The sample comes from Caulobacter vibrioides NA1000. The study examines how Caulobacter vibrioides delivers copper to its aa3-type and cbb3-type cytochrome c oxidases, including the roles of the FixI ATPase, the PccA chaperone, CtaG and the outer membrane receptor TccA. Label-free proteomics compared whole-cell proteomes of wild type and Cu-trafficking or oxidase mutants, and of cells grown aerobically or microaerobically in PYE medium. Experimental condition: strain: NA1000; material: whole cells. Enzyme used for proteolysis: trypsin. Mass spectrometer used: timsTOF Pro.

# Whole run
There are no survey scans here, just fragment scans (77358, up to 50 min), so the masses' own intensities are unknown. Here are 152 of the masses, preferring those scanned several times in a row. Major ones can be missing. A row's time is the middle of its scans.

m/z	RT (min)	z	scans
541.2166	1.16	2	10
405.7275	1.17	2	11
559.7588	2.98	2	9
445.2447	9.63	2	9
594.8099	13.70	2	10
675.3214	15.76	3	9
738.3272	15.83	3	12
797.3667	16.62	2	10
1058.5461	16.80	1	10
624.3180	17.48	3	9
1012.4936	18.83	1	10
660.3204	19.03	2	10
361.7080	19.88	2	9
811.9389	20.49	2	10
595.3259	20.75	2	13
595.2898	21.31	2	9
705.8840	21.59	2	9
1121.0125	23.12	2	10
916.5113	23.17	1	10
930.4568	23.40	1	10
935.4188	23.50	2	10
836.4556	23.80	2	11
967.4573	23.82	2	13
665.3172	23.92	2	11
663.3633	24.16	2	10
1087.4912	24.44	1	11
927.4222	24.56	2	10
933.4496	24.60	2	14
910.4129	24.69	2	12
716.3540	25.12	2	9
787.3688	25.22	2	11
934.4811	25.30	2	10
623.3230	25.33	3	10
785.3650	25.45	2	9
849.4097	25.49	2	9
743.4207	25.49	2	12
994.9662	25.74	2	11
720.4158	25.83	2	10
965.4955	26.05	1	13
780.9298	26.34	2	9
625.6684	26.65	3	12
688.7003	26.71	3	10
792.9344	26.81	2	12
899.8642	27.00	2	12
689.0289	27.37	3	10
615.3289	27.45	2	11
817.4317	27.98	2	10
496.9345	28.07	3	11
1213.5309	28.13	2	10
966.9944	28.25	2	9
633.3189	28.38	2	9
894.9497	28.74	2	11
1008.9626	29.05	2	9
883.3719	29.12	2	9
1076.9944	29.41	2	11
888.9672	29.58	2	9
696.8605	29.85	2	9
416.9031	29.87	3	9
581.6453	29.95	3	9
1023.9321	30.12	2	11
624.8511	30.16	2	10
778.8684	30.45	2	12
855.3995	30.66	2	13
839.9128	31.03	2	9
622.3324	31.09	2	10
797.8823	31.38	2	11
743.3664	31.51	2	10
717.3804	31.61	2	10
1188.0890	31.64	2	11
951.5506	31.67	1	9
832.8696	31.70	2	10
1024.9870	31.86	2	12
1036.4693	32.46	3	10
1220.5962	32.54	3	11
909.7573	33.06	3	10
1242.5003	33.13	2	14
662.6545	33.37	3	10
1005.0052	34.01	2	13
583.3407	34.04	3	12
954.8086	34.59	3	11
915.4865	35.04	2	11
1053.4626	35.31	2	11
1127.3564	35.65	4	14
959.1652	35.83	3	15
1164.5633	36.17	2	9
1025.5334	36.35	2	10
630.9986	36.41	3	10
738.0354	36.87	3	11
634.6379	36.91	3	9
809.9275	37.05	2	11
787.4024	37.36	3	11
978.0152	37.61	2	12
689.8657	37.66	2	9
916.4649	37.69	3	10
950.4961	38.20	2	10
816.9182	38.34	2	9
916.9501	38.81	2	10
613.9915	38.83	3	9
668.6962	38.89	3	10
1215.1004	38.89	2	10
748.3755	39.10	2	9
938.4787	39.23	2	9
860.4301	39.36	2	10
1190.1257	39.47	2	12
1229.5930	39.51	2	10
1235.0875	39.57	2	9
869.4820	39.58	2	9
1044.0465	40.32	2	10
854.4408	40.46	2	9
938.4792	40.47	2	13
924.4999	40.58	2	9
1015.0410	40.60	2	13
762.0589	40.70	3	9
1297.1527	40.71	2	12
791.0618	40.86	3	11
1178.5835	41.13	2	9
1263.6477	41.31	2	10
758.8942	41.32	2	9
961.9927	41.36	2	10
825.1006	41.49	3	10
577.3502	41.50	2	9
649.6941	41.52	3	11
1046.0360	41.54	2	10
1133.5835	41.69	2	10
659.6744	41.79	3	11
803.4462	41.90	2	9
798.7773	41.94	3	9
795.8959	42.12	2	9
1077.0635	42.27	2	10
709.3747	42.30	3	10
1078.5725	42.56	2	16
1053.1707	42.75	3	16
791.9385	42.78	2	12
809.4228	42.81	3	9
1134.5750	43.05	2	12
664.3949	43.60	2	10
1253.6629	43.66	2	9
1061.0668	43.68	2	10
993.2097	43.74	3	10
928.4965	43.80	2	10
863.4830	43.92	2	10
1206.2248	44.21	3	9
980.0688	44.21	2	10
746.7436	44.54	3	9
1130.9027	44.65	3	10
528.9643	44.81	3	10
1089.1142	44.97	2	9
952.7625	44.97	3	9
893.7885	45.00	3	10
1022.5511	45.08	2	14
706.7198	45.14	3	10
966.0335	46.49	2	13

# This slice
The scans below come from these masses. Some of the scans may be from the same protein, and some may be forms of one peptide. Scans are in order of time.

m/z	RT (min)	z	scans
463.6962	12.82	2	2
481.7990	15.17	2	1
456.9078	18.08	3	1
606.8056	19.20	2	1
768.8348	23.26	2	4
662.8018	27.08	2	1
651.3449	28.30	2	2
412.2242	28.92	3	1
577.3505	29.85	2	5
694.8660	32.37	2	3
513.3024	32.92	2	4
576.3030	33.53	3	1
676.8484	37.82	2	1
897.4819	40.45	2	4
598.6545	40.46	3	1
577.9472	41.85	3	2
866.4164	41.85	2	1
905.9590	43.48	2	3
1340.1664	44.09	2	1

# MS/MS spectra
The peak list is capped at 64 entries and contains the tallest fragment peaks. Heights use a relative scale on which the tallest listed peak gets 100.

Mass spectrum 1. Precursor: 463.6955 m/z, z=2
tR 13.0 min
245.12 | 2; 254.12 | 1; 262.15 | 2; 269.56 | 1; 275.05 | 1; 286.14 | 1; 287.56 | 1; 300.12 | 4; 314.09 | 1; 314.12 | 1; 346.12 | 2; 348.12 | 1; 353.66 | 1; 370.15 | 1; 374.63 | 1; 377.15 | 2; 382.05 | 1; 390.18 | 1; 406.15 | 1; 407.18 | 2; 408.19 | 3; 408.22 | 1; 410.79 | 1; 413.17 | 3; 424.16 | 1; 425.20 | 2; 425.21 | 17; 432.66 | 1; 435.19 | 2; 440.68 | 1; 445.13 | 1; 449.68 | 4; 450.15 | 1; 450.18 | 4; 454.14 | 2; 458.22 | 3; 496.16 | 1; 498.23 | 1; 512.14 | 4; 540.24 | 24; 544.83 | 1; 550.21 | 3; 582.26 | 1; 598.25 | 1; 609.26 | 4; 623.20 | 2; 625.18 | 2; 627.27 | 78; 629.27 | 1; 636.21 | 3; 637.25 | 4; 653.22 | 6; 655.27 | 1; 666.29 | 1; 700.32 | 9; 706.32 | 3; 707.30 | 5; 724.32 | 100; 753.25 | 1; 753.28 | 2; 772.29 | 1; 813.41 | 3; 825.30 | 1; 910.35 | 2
Assigned peaks:
245.12 y2-NH3
262.15 y2
300.12 b3
353.66 y6-H2O++
408.19 y3-NH3
425.21 y3
540.24 y4
550.21 internal-PSDYS
609.26 y5-H2O
627.27 y5
706.32 y6-H2O
707.30 y6-NH3
724.32 y6
Sequence: SDPSDYSR
Chance of being right: 99%
Source protein: Tryptophan--tRNA ligase (trpS, Q9AC05)

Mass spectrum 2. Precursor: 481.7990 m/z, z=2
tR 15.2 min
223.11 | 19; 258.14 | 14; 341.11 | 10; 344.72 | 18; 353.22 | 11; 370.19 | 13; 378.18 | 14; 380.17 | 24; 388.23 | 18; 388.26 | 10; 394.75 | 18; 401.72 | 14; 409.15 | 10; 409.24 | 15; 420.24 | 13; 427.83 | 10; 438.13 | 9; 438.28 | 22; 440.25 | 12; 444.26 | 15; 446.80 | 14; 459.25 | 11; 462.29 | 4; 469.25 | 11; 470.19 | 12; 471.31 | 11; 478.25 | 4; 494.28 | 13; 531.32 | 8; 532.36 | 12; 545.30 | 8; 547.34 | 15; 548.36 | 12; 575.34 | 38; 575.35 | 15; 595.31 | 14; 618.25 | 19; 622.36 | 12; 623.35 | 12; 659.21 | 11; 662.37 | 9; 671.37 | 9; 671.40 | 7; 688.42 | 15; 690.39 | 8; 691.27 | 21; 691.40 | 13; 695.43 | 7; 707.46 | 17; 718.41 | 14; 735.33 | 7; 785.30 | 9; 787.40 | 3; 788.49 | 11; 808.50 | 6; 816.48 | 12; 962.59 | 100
Assigned peaks:
258.14 y2-NH3
344.72 b6++
388.26 y3
438.28 b4
547.34 a5
575.34 b5
622.36 y5
671.40 b6-NH3
688.42 b6
788.49 a7
816.48 b7
962.59 prec
Sequence: RLAPHLQK
Chance of being right: 98%
Source protein: 23S rRNA Gm2251 methyltransferase (CCNA_01297, A0A0H3C674)

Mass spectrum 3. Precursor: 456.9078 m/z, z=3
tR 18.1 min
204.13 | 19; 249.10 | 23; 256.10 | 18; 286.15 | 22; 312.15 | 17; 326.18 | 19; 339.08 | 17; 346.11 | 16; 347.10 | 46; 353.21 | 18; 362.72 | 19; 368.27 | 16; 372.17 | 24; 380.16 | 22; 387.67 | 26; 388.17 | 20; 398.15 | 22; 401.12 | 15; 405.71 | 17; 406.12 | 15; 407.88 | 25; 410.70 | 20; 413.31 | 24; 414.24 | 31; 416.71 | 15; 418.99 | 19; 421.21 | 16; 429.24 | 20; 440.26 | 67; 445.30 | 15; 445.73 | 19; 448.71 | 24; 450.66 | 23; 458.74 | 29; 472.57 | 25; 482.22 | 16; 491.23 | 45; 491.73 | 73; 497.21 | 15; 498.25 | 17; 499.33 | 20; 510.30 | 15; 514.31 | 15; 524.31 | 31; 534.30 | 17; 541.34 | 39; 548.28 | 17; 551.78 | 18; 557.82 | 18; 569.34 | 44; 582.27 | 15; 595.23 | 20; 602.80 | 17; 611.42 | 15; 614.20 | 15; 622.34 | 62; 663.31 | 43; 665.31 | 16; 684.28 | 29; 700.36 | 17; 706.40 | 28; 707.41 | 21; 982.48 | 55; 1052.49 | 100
Assigned peaks:
204.13 y2
347.10 internal-C[+57.0215]DA
482.22 b8-H2O++
491.23 b8++
491.73 y9-H2O++
541.34 a5
569.34 b5
602.80 b11-H2O++
663.31 y6
706.40 b6
1052.49 b9
Sequence: RLVAEHC[+57.0215]DALGK
Chance of being right: 90%
Source protein: 23S rRNA Gm2251 methyltransferase (CCNA_01297, A0A0H3C674)

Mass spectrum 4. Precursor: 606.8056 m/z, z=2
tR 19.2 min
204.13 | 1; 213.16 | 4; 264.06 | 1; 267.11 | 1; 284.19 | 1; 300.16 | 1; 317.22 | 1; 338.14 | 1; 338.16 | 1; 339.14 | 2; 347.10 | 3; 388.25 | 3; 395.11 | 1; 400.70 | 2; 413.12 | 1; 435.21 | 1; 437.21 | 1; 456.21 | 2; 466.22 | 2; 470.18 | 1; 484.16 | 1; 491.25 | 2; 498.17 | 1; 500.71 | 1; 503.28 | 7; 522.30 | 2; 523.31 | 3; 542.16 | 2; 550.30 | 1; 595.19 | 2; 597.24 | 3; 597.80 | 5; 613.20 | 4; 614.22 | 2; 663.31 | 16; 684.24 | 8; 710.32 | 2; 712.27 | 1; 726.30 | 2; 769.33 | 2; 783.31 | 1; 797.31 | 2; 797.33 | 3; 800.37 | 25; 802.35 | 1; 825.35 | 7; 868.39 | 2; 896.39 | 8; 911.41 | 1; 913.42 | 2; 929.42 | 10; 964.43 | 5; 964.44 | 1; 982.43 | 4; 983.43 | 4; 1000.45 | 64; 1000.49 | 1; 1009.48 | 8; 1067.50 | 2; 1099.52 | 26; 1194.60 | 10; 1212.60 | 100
Against scan 3, the neutral mass is about 156.10 Da lighter. Recurring here: that scan's y2 and y6. Moved by the same mass: scan 3's b6 to 550.30 (b5 here), b9 to 896.39 (b8 here).
Assigned peaks:
204.13 y2
213.16 b2
267.11 internal-EH
284.19 b3
300.16 internal-VAE
317.22 y3
347.10 internal-C[+57.0215]DA
388.25 y4
413.12 internal-HC[+57.0215]D
437.21 internal-VAEH
456.21 y8-H2O++
498.17 internal-AEHC[+57.0215]
503.28 y5
542.16 internal-EHC[+57.0215]D
550.30 b5
597.80 prec-H2O++
663.31 y6
710.32 b6
800.37 y7
825.35 b7
868.39 a8
896.39 b8
911.41 y8-H2O
929.42 y8
982.43 y9-H2O
983.43 y9-NH3
1000.45 y9
1009.48 b9
1099.52 y10
1212.60 prec
Sequence: LVAEHC[+57.0215]DALGK
Chance of being right: 99%
Source protein: 23S rRNA Gm2251 methyltransferase (CCNA_01297, A0A0H3C674)

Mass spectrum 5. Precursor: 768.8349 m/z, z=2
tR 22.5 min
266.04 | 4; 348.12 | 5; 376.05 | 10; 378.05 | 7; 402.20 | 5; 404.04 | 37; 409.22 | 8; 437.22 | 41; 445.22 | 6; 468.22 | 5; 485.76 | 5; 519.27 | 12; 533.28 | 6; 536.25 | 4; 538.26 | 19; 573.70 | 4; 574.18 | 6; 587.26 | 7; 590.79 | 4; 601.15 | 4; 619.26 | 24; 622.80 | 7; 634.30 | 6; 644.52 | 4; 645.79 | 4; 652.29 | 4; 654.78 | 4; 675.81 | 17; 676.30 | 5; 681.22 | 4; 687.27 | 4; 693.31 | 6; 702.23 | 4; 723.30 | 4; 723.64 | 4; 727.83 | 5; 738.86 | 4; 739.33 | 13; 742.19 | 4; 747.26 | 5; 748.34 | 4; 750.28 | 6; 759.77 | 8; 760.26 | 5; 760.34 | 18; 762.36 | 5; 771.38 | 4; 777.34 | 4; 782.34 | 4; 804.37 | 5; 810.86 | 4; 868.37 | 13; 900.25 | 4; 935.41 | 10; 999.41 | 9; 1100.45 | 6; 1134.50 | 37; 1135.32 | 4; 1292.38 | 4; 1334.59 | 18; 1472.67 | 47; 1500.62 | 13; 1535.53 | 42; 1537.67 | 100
Assigned peaks:
409.22 a4
437.22 b4
445.22 y4-NH3
519.27 y5
538.26 b5
587.26 y11-CH4SO++
619.26 y11++
634.30 y6
675.81 y12++
804.37 y8-CH4SO
868.37 y8
935.41 y9-CH4SO
999.41 y9
1100.45 y10
Sequence: GEIHTMSM[+15.9949]DGGVMR
Chance of being right: 98%
Source protein: Copper(I)-binding protein (CCNA_03617, A0A0H3CFF5)

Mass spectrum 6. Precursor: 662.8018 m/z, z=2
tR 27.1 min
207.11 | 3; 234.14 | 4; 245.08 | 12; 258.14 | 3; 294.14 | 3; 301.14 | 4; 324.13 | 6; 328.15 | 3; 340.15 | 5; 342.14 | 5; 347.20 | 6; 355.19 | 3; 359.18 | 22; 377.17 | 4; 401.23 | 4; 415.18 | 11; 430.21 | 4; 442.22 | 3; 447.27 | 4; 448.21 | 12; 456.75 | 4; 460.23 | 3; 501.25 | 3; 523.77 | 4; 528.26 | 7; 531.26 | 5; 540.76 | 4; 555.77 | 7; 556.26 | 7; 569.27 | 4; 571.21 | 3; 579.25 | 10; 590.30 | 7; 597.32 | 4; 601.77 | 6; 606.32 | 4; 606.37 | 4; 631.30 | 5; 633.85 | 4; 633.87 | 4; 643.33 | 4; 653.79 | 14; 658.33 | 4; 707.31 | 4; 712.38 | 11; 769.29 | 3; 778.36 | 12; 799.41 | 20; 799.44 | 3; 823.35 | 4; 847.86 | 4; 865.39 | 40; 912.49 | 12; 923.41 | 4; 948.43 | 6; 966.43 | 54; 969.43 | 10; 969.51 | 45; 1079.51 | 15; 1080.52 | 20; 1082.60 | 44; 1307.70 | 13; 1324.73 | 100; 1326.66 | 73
Assigned peaks:
342.14 b3-NH3
359.18 b3
377.17 y3
430.21 y4-H2O
448.21 y4
460.23 b4
531.26 y10-H2O++
579.25 y5
653.79 prec-H2O++
707.31 y6
778.36 y7
865.39 y8
948.43 b9
966.43 y9
1079.51 y10
1080.52 y10 isotope
Sequence: NMLTSAQMASDR
Chance of being right: 99%
Source protein: histidine kinase (cenK, A0A0H3C509)

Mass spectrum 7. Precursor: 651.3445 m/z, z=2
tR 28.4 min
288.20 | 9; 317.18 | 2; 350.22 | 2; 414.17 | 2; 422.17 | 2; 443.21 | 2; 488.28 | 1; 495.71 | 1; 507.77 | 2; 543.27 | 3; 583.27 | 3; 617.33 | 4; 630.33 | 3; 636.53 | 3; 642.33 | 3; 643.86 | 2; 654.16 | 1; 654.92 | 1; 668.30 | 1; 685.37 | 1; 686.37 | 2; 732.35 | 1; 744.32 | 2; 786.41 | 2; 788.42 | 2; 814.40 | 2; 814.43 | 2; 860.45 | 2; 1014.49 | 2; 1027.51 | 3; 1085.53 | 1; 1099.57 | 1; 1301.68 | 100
Assigned peaks:
288.20 y2
488.28 y4
543.27 y9-NH3++
617.33 y5
642.33 prec-H2O++
685.37 b6
786.41 a7
814.40 b7
1014.49 b9
1085.53 y9-NH3
1301.68 prec
Sequence: KAEREAEEAIR
Chance of being right: 90%
Source protein: Bacteriophage tail tape measure N-terminal domain-containing protein (CA606_18220, A0A290N0A2)

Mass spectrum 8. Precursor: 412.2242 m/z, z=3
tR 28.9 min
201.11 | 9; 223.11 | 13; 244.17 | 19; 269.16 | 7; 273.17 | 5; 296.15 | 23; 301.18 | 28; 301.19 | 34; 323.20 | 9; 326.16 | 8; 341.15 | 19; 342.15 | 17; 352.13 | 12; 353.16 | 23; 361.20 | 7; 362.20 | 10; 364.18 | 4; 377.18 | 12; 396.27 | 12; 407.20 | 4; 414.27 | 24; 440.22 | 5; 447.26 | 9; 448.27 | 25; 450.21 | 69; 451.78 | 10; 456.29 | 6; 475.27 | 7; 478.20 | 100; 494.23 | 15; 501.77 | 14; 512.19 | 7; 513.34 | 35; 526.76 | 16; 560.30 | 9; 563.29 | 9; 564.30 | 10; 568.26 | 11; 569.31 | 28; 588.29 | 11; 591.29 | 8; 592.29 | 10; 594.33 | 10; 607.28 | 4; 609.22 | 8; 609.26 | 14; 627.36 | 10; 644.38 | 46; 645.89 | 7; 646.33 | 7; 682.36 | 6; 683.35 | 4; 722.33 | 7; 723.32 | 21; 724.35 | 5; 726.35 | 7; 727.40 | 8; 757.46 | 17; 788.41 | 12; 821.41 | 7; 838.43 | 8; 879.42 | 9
Assigned peaks:
244.17 y2
296.15 b6++
301.19 y3
414.27 y4
450.21 a5
478.20 b5
513.34 y5
560.30 y11-H2O++
563.29 a6
569.31 y11++
591.29 b6
627.36 y6-NH3
644.38 y6
722.33 b7
757.46 y7
821.41 b8
Sequence: PGADHIMVIGPK
Chance of being right: 99%
Source protein: Copper(I)-binding protein (CCNA_03617, A0A0H3CFF5)

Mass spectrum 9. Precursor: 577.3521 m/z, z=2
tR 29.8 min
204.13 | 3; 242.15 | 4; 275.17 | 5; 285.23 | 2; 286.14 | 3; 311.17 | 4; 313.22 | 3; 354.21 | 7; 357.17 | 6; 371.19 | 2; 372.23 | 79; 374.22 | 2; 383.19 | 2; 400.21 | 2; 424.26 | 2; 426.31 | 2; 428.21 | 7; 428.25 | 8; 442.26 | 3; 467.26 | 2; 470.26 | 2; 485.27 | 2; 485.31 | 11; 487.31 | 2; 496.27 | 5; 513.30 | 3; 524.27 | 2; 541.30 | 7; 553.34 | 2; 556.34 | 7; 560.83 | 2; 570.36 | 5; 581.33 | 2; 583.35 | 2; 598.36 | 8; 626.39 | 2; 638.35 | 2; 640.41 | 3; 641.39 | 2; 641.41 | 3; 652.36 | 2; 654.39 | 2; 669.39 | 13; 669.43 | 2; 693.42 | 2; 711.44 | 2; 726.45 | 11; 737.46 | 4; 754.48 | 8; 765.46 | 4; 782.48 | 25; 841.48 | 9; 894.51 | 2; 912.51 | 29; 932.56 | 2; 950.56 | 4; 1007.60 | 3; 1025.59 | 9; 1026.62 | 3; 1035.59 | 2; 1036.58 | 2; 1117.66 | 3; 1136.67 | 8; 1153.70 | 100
Assigned peaks:
204.13 y2
242.15 internal-GLA
275.17 y3
285.23 a3
286.14 internal-DGL
313.22 b3
354.21 y4-H2O
357.17 internal-LADG
372.23 y4
428.25 b4
467.26 b5-H2O
485.27 b5
485.31 y5
513.30 y11++
556.34 y6
581.33 b6-NH3
598.36 b6
641.39 a7
652.36 b7-NH3
669.39 b7
669.43 y7
726.45 y8
754.48 a8
765.46 b8-NH3
782.48 b8
841.48 y9
894.51 y10-H2O
912.51 y10
932.56 b10-H2O
950.56 b10
1007.60 b11
1025.59 y11
1153.70 prec
Sequence: KLADGLALPAGK
Chance of being right: 99%
Source protein: Copper(I)-binding protein (CCNA_03617, A0A0H3CFF5)

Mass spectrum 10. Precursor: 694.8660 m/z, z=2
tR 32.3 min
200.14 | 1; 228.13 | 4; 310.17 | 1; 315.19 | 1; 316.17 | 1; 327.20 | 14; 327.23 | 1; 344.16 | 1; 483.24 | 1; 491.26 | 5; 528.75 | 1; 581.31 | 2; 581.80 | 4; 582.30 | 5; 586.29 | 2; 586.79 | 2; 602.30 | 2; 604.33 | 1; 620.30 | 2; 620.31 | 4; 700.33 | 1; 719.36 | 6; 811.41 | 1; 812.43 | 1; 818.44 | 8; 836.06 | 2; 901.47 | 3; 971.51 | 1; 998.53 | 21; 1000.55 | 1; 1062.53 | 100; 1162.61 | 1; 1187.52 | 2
Assigned peaks: none
Sequence: no peptide assigned

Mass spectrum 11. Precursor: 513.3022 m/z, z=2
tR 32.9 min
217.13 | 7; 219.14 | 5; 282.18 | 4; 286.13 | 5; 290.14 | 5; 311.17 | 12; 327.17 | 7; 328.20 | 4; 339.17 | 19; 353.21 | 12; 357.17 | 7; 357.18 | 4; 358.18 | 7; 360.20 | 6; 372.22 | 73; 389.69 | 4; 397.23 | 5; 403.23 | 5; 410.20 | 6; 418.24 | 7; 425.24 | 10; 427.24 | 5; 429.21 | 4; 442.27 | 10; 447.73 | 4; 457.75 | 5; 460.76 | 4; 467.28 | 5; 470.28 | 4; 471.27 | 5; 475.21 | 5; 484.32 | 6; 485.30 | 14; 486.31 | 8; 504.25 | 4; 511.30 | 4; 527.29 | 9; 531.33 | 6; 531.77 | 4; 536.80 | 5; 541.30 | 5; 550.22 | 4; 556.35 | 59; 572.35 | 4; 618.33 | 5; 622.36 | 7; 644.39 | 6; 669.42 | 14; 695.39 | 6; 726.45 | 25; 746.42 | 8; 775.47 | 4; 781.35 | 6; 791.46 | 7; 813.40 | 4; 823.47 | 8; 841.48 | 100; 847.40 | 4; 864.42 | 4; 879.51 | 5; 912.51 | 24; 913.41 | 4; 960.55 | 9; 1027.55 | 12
Compared with scan 9, this peptide measures about 128.10 Da lighter. Shared peaks include scan 9's y4, y5, y6, y7, y8, y9 and y10. Moved by the same mass: scan 9's b5 to 357.18 (b4 here), b7 to 541.30 (b6 here), b11 to 879.51 (b10 here).
Assigned peaks:
282.18 internal-ALP
339.17 b4-H2O
357.18 b4
372.22 y4
485.30 y5
541.30 b6
556.35 y6
669.42 y7
726.45 y8
823.47 y9-H2O
841.48 y9
879.51 b10
912.51 y10
Sequence: LADGLALPAGK
Chance of being right: 99%
Source protein: Copper(I)-binding protein (CCNA_03617, A0A0H3CFF5)

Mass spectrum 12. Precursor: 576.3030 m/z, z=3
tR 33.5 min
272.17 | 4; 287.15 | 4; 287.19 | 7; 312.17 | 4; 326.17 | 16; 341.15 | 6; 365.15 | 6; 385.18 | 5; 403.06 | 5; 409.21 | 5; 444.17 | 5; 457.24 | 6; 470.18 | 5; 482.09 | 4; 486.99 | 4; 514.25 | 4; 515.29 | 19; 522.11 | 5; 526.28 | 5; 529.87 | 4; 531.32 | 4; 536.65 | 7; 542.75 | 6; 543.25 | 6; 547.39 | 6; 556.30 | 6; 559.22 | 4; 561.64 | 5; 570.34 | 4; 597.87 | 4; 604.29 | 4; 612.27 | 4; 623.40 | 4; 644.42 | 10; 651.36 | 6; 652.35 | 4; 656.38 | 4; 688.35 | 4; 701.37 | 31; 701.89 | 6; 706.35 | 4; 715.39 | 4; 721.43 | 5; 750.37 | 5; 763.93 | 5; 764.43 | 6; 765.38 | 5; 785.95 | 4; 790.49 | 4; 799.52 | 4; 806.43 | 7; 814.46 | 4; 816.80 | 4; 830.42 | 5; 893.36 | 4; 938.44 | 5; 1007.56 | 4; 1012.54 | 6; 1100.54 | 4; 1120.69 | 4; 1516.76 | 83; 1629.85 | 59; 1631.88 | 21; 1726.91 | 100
Assigned peaks:
326.17 b3
409.21 b4-H2O
515.29 y8++
542.75 b10++
543.25 b10++ isotope
701.37 y12++
750.37 y13-NH3++
806.43 y14-H2O++
1012.54 y8-NH3
1516.76 y13
1629.85 y14
1726.91 prec
Sequence: PLDTAAEDRDLILER
Chance of being right: 90%
Source protein: Hydrophobic ligand-binding SRPBCC domain protein (CCNA_03173, A0A0H3CE50)

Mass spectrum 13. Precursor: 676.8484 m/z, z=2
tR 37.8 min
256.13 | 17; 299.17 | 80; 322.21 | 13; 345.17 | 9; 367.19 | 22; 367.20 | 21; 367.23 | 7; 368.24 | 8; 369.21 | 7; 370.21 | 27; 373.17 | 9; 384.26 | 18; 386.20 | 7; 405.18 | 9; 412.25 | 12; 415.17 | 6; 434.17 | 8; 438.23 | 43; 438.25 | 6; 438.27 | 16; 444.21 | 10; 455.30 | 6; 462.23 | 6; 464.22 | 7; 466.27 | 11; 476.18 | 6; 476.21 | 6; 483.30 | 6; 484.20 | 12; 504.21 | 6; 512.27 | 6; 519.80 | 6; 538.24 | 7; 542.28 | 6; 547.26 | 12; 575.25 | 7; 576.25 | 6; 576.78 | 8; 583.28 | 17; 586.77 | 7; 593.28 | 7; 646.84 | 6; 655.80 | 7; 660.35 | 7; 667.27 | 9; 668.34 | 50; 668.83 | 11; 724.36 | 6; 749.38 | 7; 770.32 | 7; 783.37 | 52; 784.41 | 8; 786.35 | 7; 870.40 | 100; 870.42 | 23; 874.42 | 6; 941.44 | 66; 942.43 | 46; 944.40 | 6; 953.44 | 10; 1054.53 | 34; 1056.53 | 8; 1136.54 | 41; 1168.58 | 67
Assigned peaks:
299.17 b3
367.20 y3
373.17 internal-ASDV
384.26 a4
386.20 internal-NLAS
412.25 b4
438.23 y4
462.23 y9-H2O++
466.27 b5-NH3
483.30 b5
668.34 y6
783.37 y7
784.41 b8
870.40 y8
941.44 y9
1054.53 y10
1168.58 y11
Sequence: AINLASDVMAYGK
Chance of being right: 99%
Source protein: histidine kinase (cenK, A0A0H3C509)

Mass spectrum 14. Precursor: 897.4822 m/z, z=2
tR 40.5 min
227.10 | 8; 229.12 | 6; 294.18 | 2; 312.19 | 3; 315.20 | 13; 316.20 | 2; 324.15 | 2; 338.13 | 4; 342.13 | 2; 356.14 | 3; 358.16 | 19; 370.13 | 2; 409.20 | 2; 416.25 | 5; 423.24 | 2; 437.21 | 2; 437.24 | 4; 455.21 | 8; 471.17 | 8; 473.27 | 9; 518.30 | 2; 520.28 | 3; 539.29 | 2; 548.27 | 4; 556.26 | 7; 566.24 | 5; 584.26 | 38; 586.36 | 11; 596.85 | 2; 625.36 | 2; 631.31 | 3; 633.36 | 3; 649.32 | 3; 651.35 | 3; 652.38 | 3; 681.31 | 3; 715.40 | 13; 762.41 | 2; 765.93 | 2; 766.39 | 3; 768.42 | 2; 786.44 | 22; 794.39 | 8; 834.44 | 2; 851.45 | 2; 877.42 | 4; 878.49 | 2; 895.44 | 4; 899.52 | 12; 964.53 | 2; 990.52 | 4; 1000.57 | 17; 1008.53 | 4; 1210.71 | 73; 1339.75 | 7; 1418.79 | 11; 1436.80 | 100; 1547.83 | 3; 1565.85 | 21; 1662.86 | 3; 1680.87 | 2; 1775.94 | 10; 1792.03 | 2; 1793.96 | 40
Assigned peaks:
227.10 internal-EP
229.12 b2
294.18 internal-PLT-H2O
312.19 internal-PLT
315.20 y3
324.15 internal-PEP
338.13 internal-EPE-H2O
342.13 internal-DEP
356.14 internal-EPE
358.16 b3
416.25 y4
437.21 b4-H2O
437.24 internal-PEPL
455.21 b4
471.17 internal-DEPE
473.27 y5
556.26 a5
566.24 b5-H2O
584.26 b5
586.36 y6
596.85 y12-H2O++
625.36 internal-PLTIAE
681.31 b6
715.40 y7
768.42 y8-H2O
786.44 y8
794.39 b7
877.42 b8-H2O
895.44 b8
899.52 y9
990.52 b9-H2O
1000.57 y10
1008.53 b9
1210.71 y12
1339.75 y13
1418.79 y14-H2O
1436.80 y14
1547.83 y15-H2O
1565.85 y15
1662.86 y16-H2O
1680.87 y16
1793.96 prec
Sequence: IDEPEPLTIAELGTPAK
Chance of being right: 99%
Source protein: 23S rRNA Gm2251 methyltransferase (CCNA_01297, A0A0H3C674)

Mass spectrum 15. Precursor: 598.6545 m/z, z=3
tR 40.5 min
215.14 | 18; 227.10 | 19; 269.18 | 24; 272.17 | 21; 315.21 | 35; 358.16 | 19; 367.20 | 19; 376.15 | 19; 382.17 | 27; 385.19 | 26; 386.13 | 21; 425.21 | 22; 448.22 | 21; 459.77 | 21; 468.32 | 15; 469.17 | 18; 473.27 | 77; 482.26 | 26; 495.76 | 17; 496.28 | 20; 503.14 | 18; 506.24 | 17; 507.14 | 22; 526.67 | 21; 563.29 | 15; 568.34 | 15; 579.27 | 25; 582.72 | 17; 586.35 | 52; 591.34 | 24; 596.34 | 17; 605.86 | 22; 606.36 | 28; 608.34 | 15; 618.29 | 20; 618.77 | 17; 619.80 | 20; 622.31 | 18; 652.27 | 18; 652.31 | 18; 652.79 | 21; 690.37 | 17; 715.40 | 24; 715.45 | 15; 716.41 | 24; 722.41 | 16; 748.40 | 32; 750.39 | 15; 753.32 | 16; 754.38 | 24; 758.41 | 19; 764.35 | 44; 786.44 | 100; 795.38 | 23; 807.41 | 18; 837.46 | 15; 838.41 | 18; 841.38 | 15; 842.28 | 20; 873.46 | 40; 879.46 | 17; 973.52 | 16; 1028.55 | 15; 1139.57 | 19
The same neutral mass as scan 14, in a different charge state and at about the same time. Recurring here: that scan's b3, y3, y5, y6, y7 and y8.
Assigned peaks:
315.21 y3
358.16 b3
473.27 y5
568.34 y6-H2O
586.35 y6
605.86 y12++
715.40 y7
786.44 y8
Sequence: IDEPEPLTIAELGTPAK
Chance of being right: 90%
Source protein: 23S rRNA Gm2251 methyltransferase (CCNA_01297, A0A0H3C674)

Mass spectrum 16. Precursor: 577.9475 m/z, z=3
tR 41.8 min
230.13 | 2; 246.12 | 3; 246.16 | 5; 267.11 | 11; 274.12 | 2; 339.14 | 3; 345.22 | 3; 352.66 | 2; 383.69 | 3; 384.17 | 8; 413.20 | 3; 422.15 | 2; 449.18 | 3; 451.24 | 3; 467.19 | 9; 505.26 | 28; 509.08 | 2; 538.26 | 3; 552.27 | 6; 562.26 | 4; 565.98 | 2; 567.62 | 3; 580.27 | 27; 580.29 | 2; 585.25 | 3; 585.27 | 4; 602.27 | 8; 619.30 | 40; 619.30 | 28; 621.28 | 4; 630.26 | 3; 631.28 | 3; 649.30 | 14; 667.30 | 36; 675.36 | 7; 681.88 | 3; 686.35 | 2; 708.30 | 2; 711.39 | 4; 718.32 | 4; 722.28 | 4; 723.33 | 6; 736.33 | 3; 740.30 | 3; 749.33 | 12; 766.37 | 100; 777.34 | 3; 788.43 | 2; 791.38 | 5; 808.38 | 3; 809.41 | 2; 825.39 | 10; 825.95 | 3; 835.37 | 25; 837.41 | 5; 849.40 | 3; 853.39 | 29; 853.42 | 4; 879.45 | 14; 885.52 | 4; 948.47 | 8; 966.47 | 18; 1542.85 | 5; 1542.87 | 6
Assigned peaks:
246.12 internal-SW-CO
246.16 y2
267.11 b2
274.12 internal-SW
345.22 y3
383.69 y6++
422.15 internal-FNC[+57.0215]
449.18 b4-H2O
467.19 b4
505.26 y4
562.26 b5-H2O
580.27 b5
602.27 y5-NH3
619.30 y5
649.30 b6-H2O
667.30 b6
749.33 y6-NH3
766.37 y6
825.39 a7
835.37 b7-H2O
853.39 b7
879.45 y7
948.47 b8-H2O
966.47 b8
Sequence: EHAELSWIFNC[+57.0215]VAR
Chance of being right: 99%
Source protein: Tryptophan--tRNA ligase (trpS, Q9AC05)

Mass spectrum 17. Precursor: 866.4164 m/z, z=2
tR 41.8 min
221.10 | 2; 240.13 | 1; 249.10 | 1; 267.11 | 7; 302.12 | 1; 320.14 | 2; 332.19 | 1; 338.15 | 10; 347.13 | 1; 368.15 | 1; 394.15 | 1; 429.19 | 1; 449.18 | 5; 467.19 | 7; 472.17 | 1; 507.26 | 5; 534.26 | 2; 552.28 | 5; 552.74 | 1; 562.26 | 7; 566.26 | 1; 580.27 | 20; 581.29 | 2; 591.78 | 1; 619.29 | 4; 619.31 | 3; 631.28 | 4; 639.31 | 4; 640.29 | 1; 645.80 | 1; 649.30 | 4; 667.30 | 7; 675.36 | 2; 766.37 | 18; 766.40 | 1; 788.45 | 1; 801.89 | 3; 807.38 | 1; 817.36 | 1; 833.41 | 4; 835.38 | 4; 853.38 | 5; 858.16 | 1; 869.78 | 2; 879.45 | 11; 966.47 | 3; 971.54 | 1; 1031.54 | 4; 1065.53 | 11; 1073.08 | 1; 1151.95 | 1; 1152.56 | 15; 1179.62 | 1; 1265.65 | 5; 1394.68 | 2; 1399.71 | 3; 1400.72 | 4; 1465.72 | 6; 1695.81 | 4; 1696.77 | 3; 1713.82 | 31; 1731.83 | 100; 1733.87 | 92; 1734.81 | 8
Same neutral mass as scan 16, at another charge and at about the same time. The peaks in common include scan 16's b4, b5, b6, b7, b8, y5, y6 and y7.
Assigned peaks:
249.10 b2-H2O
267.11 b2
320.14 b3-H2O
338.15 b3
449.18 b4-H2O
467.19 b4
552.28 a5
562.26 b5-H2O
580.27 b5
619.29 y5
649.30 b6-H2O
667.30 b6
766.37 y6
801.89 y13++
835.38 b7-H2O
853.38 b7
879.45 y7
966.47 b8
1065.53 y8
1152.56 y9
1265.65 y10
1394.68 y11
1465.72 y12
1731.83 prec
Sequence: EHAELSWIFNC[+57.0215]VAR
Chance of being right: 99%
Source protein: Tryptophan--tRNA ligase (trpS, Q9AC05)

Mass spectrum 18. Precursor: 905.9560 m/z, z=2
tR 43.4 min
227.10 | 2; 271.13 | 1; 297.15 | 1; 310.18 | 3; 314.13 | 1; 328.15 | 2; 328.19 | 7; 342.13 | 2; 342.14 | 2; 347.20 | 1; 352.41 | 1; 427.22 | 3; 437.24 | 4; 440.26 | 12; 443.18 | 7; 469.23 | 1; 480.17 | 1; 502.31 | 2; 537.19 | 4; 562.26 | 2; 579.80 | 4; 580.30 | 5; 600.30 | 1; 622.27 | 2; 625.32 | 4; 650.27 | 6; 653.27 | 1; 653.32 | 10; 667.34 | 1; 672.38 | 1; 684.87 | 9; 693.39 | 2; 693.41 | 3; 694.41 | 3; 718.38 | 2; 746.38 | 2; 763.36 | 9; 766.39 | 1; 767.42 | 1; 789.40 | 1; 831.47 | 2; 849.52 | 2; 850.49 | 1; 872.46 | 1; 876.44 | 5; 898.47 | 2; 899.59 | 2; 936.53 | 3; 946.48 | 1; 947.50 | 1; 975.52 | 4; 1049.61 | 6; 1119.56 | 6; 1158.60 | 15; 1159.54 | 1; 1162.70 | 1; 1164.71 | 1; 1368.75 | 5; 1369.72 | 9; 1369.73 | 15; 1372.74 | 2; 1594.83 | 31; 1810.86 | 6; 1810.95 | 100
Assigned peaks:
328.15 internal-PET
342.13 internal-DPE
347.20 y3
437.24 internal-PEPL
443.18 b4
579.80 y10++
580.30 y10++ isotope
625.32 a6
653.32 b6
684.87 y12++
718.38 y6
789.40 y14-NH3++
831.47 y7
1158.60 y10
1368.75 y12
1594.83 y14
Sequence: TDPEPLPETIEELATR
Chance of being right: 90%
Source protein: Tryptophan--tRNA ligase (trpS, Q9AC05)

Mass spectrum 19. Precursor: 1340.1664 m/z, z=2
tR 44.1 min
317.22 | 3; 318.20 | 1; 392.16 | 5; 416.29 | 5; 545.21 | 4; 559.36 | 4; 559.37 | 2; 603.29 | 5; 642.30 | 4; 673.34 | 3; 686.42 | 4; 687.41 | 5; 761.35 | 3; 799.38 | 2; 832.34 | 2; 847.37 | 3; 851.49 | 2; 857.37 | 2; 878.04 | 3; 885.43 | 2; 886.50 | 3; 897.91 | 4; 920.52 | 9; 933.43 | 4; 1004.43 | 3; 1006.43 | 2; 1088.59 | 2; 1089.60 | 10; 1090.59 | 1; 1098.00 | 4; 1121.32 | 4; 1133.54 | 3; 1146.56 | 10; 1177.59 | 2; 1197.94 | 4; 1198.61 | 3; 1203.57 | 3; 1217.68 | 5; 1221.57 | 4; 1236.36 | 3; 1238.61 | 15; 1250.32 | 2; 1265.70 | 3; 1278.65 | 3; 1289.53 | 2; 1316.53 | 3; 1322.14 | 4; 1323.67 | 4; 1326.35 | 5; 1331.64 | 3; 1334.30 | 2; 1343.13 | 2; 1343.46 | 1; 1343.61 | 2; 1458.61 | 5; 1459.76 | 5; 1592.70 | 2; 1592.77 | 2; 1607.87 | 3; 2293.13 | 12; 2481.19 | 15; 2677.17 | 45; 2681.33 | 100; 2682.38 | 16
Assigned peaks: none
Sequence: unidentified
Part of the spectrum fits: VVSTPC[+57.0215]WELFDQQPAAYQAAVIGK (2+, m/z 1339.67): y3 317.22, y4 416.29, y7 686.42, y9 920.52, y14 1459.76

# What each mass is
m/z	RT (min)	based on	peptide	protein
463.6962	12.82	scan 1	SDPSDYSR	trpS
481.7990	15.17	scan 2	RLAPHLQK	23S rRNA Gm2251 methyltransferase (A0A0H3C674)
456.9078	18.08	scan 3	RLVAEHC[+57.0215]DALGK	23S rRNA Gm2251 methyltransferase (A0A0H3C674)
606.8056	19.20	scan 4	LVAEHC[+57.0215]DALGK	23S rRNA Gm2251 methyltransferase (A0A0H3C674)
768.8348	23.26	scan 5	GEIHTMSM[+15.9949]DGGVMR	Copper(I)-binding protein (A0A0H3CFF5)
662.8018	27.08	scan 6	NMLTSAQMASDR	cenK
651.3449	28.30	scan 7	KAEREAEEAIR	Bacteriophage tail tape measure N-terminal domain-containing protein (A0A290N0A2)
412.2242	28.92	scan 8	PGADHIMVIGPK	Copper(I)-binding protein (A0A0H3CFF5)
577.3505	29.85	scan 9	KLADGLALPAGK	Copper(I)-binding protein (A0A0H3CFF5)
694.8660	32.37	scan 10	unlabelled	-
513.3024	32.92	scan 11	LADGLALPAGK	Copper(I)-binding protein (A0A0H3CFF5)
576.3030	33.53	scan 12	PLDTAAEDRDLILER	Hydrophobic ligand-binding SRPBCC domain protein (A0A0H3CE50)
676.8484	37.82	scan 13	AINLASDVMAYGK	cenK
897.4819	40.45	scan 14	IDEPEPLTIAELGTPAK	23S rRNA Gm2251 methyltransferase (A0A0H3C674)
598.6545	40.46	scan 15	IDEPEPLTIAELGTPAK	23S rRNA Gm2251 methyltransferase (A0A0H3C674)
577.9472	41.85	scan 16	EHAELSWIFNC[+57.0215]VAR	trpS
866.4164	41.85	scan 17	EHAELSWIFNC[+57.0215]VAR	trpS
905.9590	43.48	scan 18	TDPEPLPETIEELATR	trpS
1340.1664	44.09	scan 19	unlabelled	-

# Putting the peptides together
- Scans 1, 16, 17 and 18: 3 peptides of Tryptophan--tRNA ligase (trpS, Q9AC05). These scans cover residues 96-109, 210-217 and 236-251 of its 344 residues.
- Scans 2, 3, 4, 14 and 15: 4 peptides of 23S rRNA Gm2251 methyltransferase (CCNA_01297, A0A0H3C674). These scans cover residues 71-78, 107-123 and 233-244 of its 278 residues.
- Scans 5, 8, 9 and 11: 4 peptides of Copper(I)-binding protein (CCNA_03617, A0A0H3CFF5). These scans cover residues 67-80, 83-94 and 100-111 of its 151 residues.
- Scans 6 and 13: 2 peptides of histidine kinase (cenK, A0A0H3C509). These scans cover residues 277-288 and 311-323 of its 501 residues.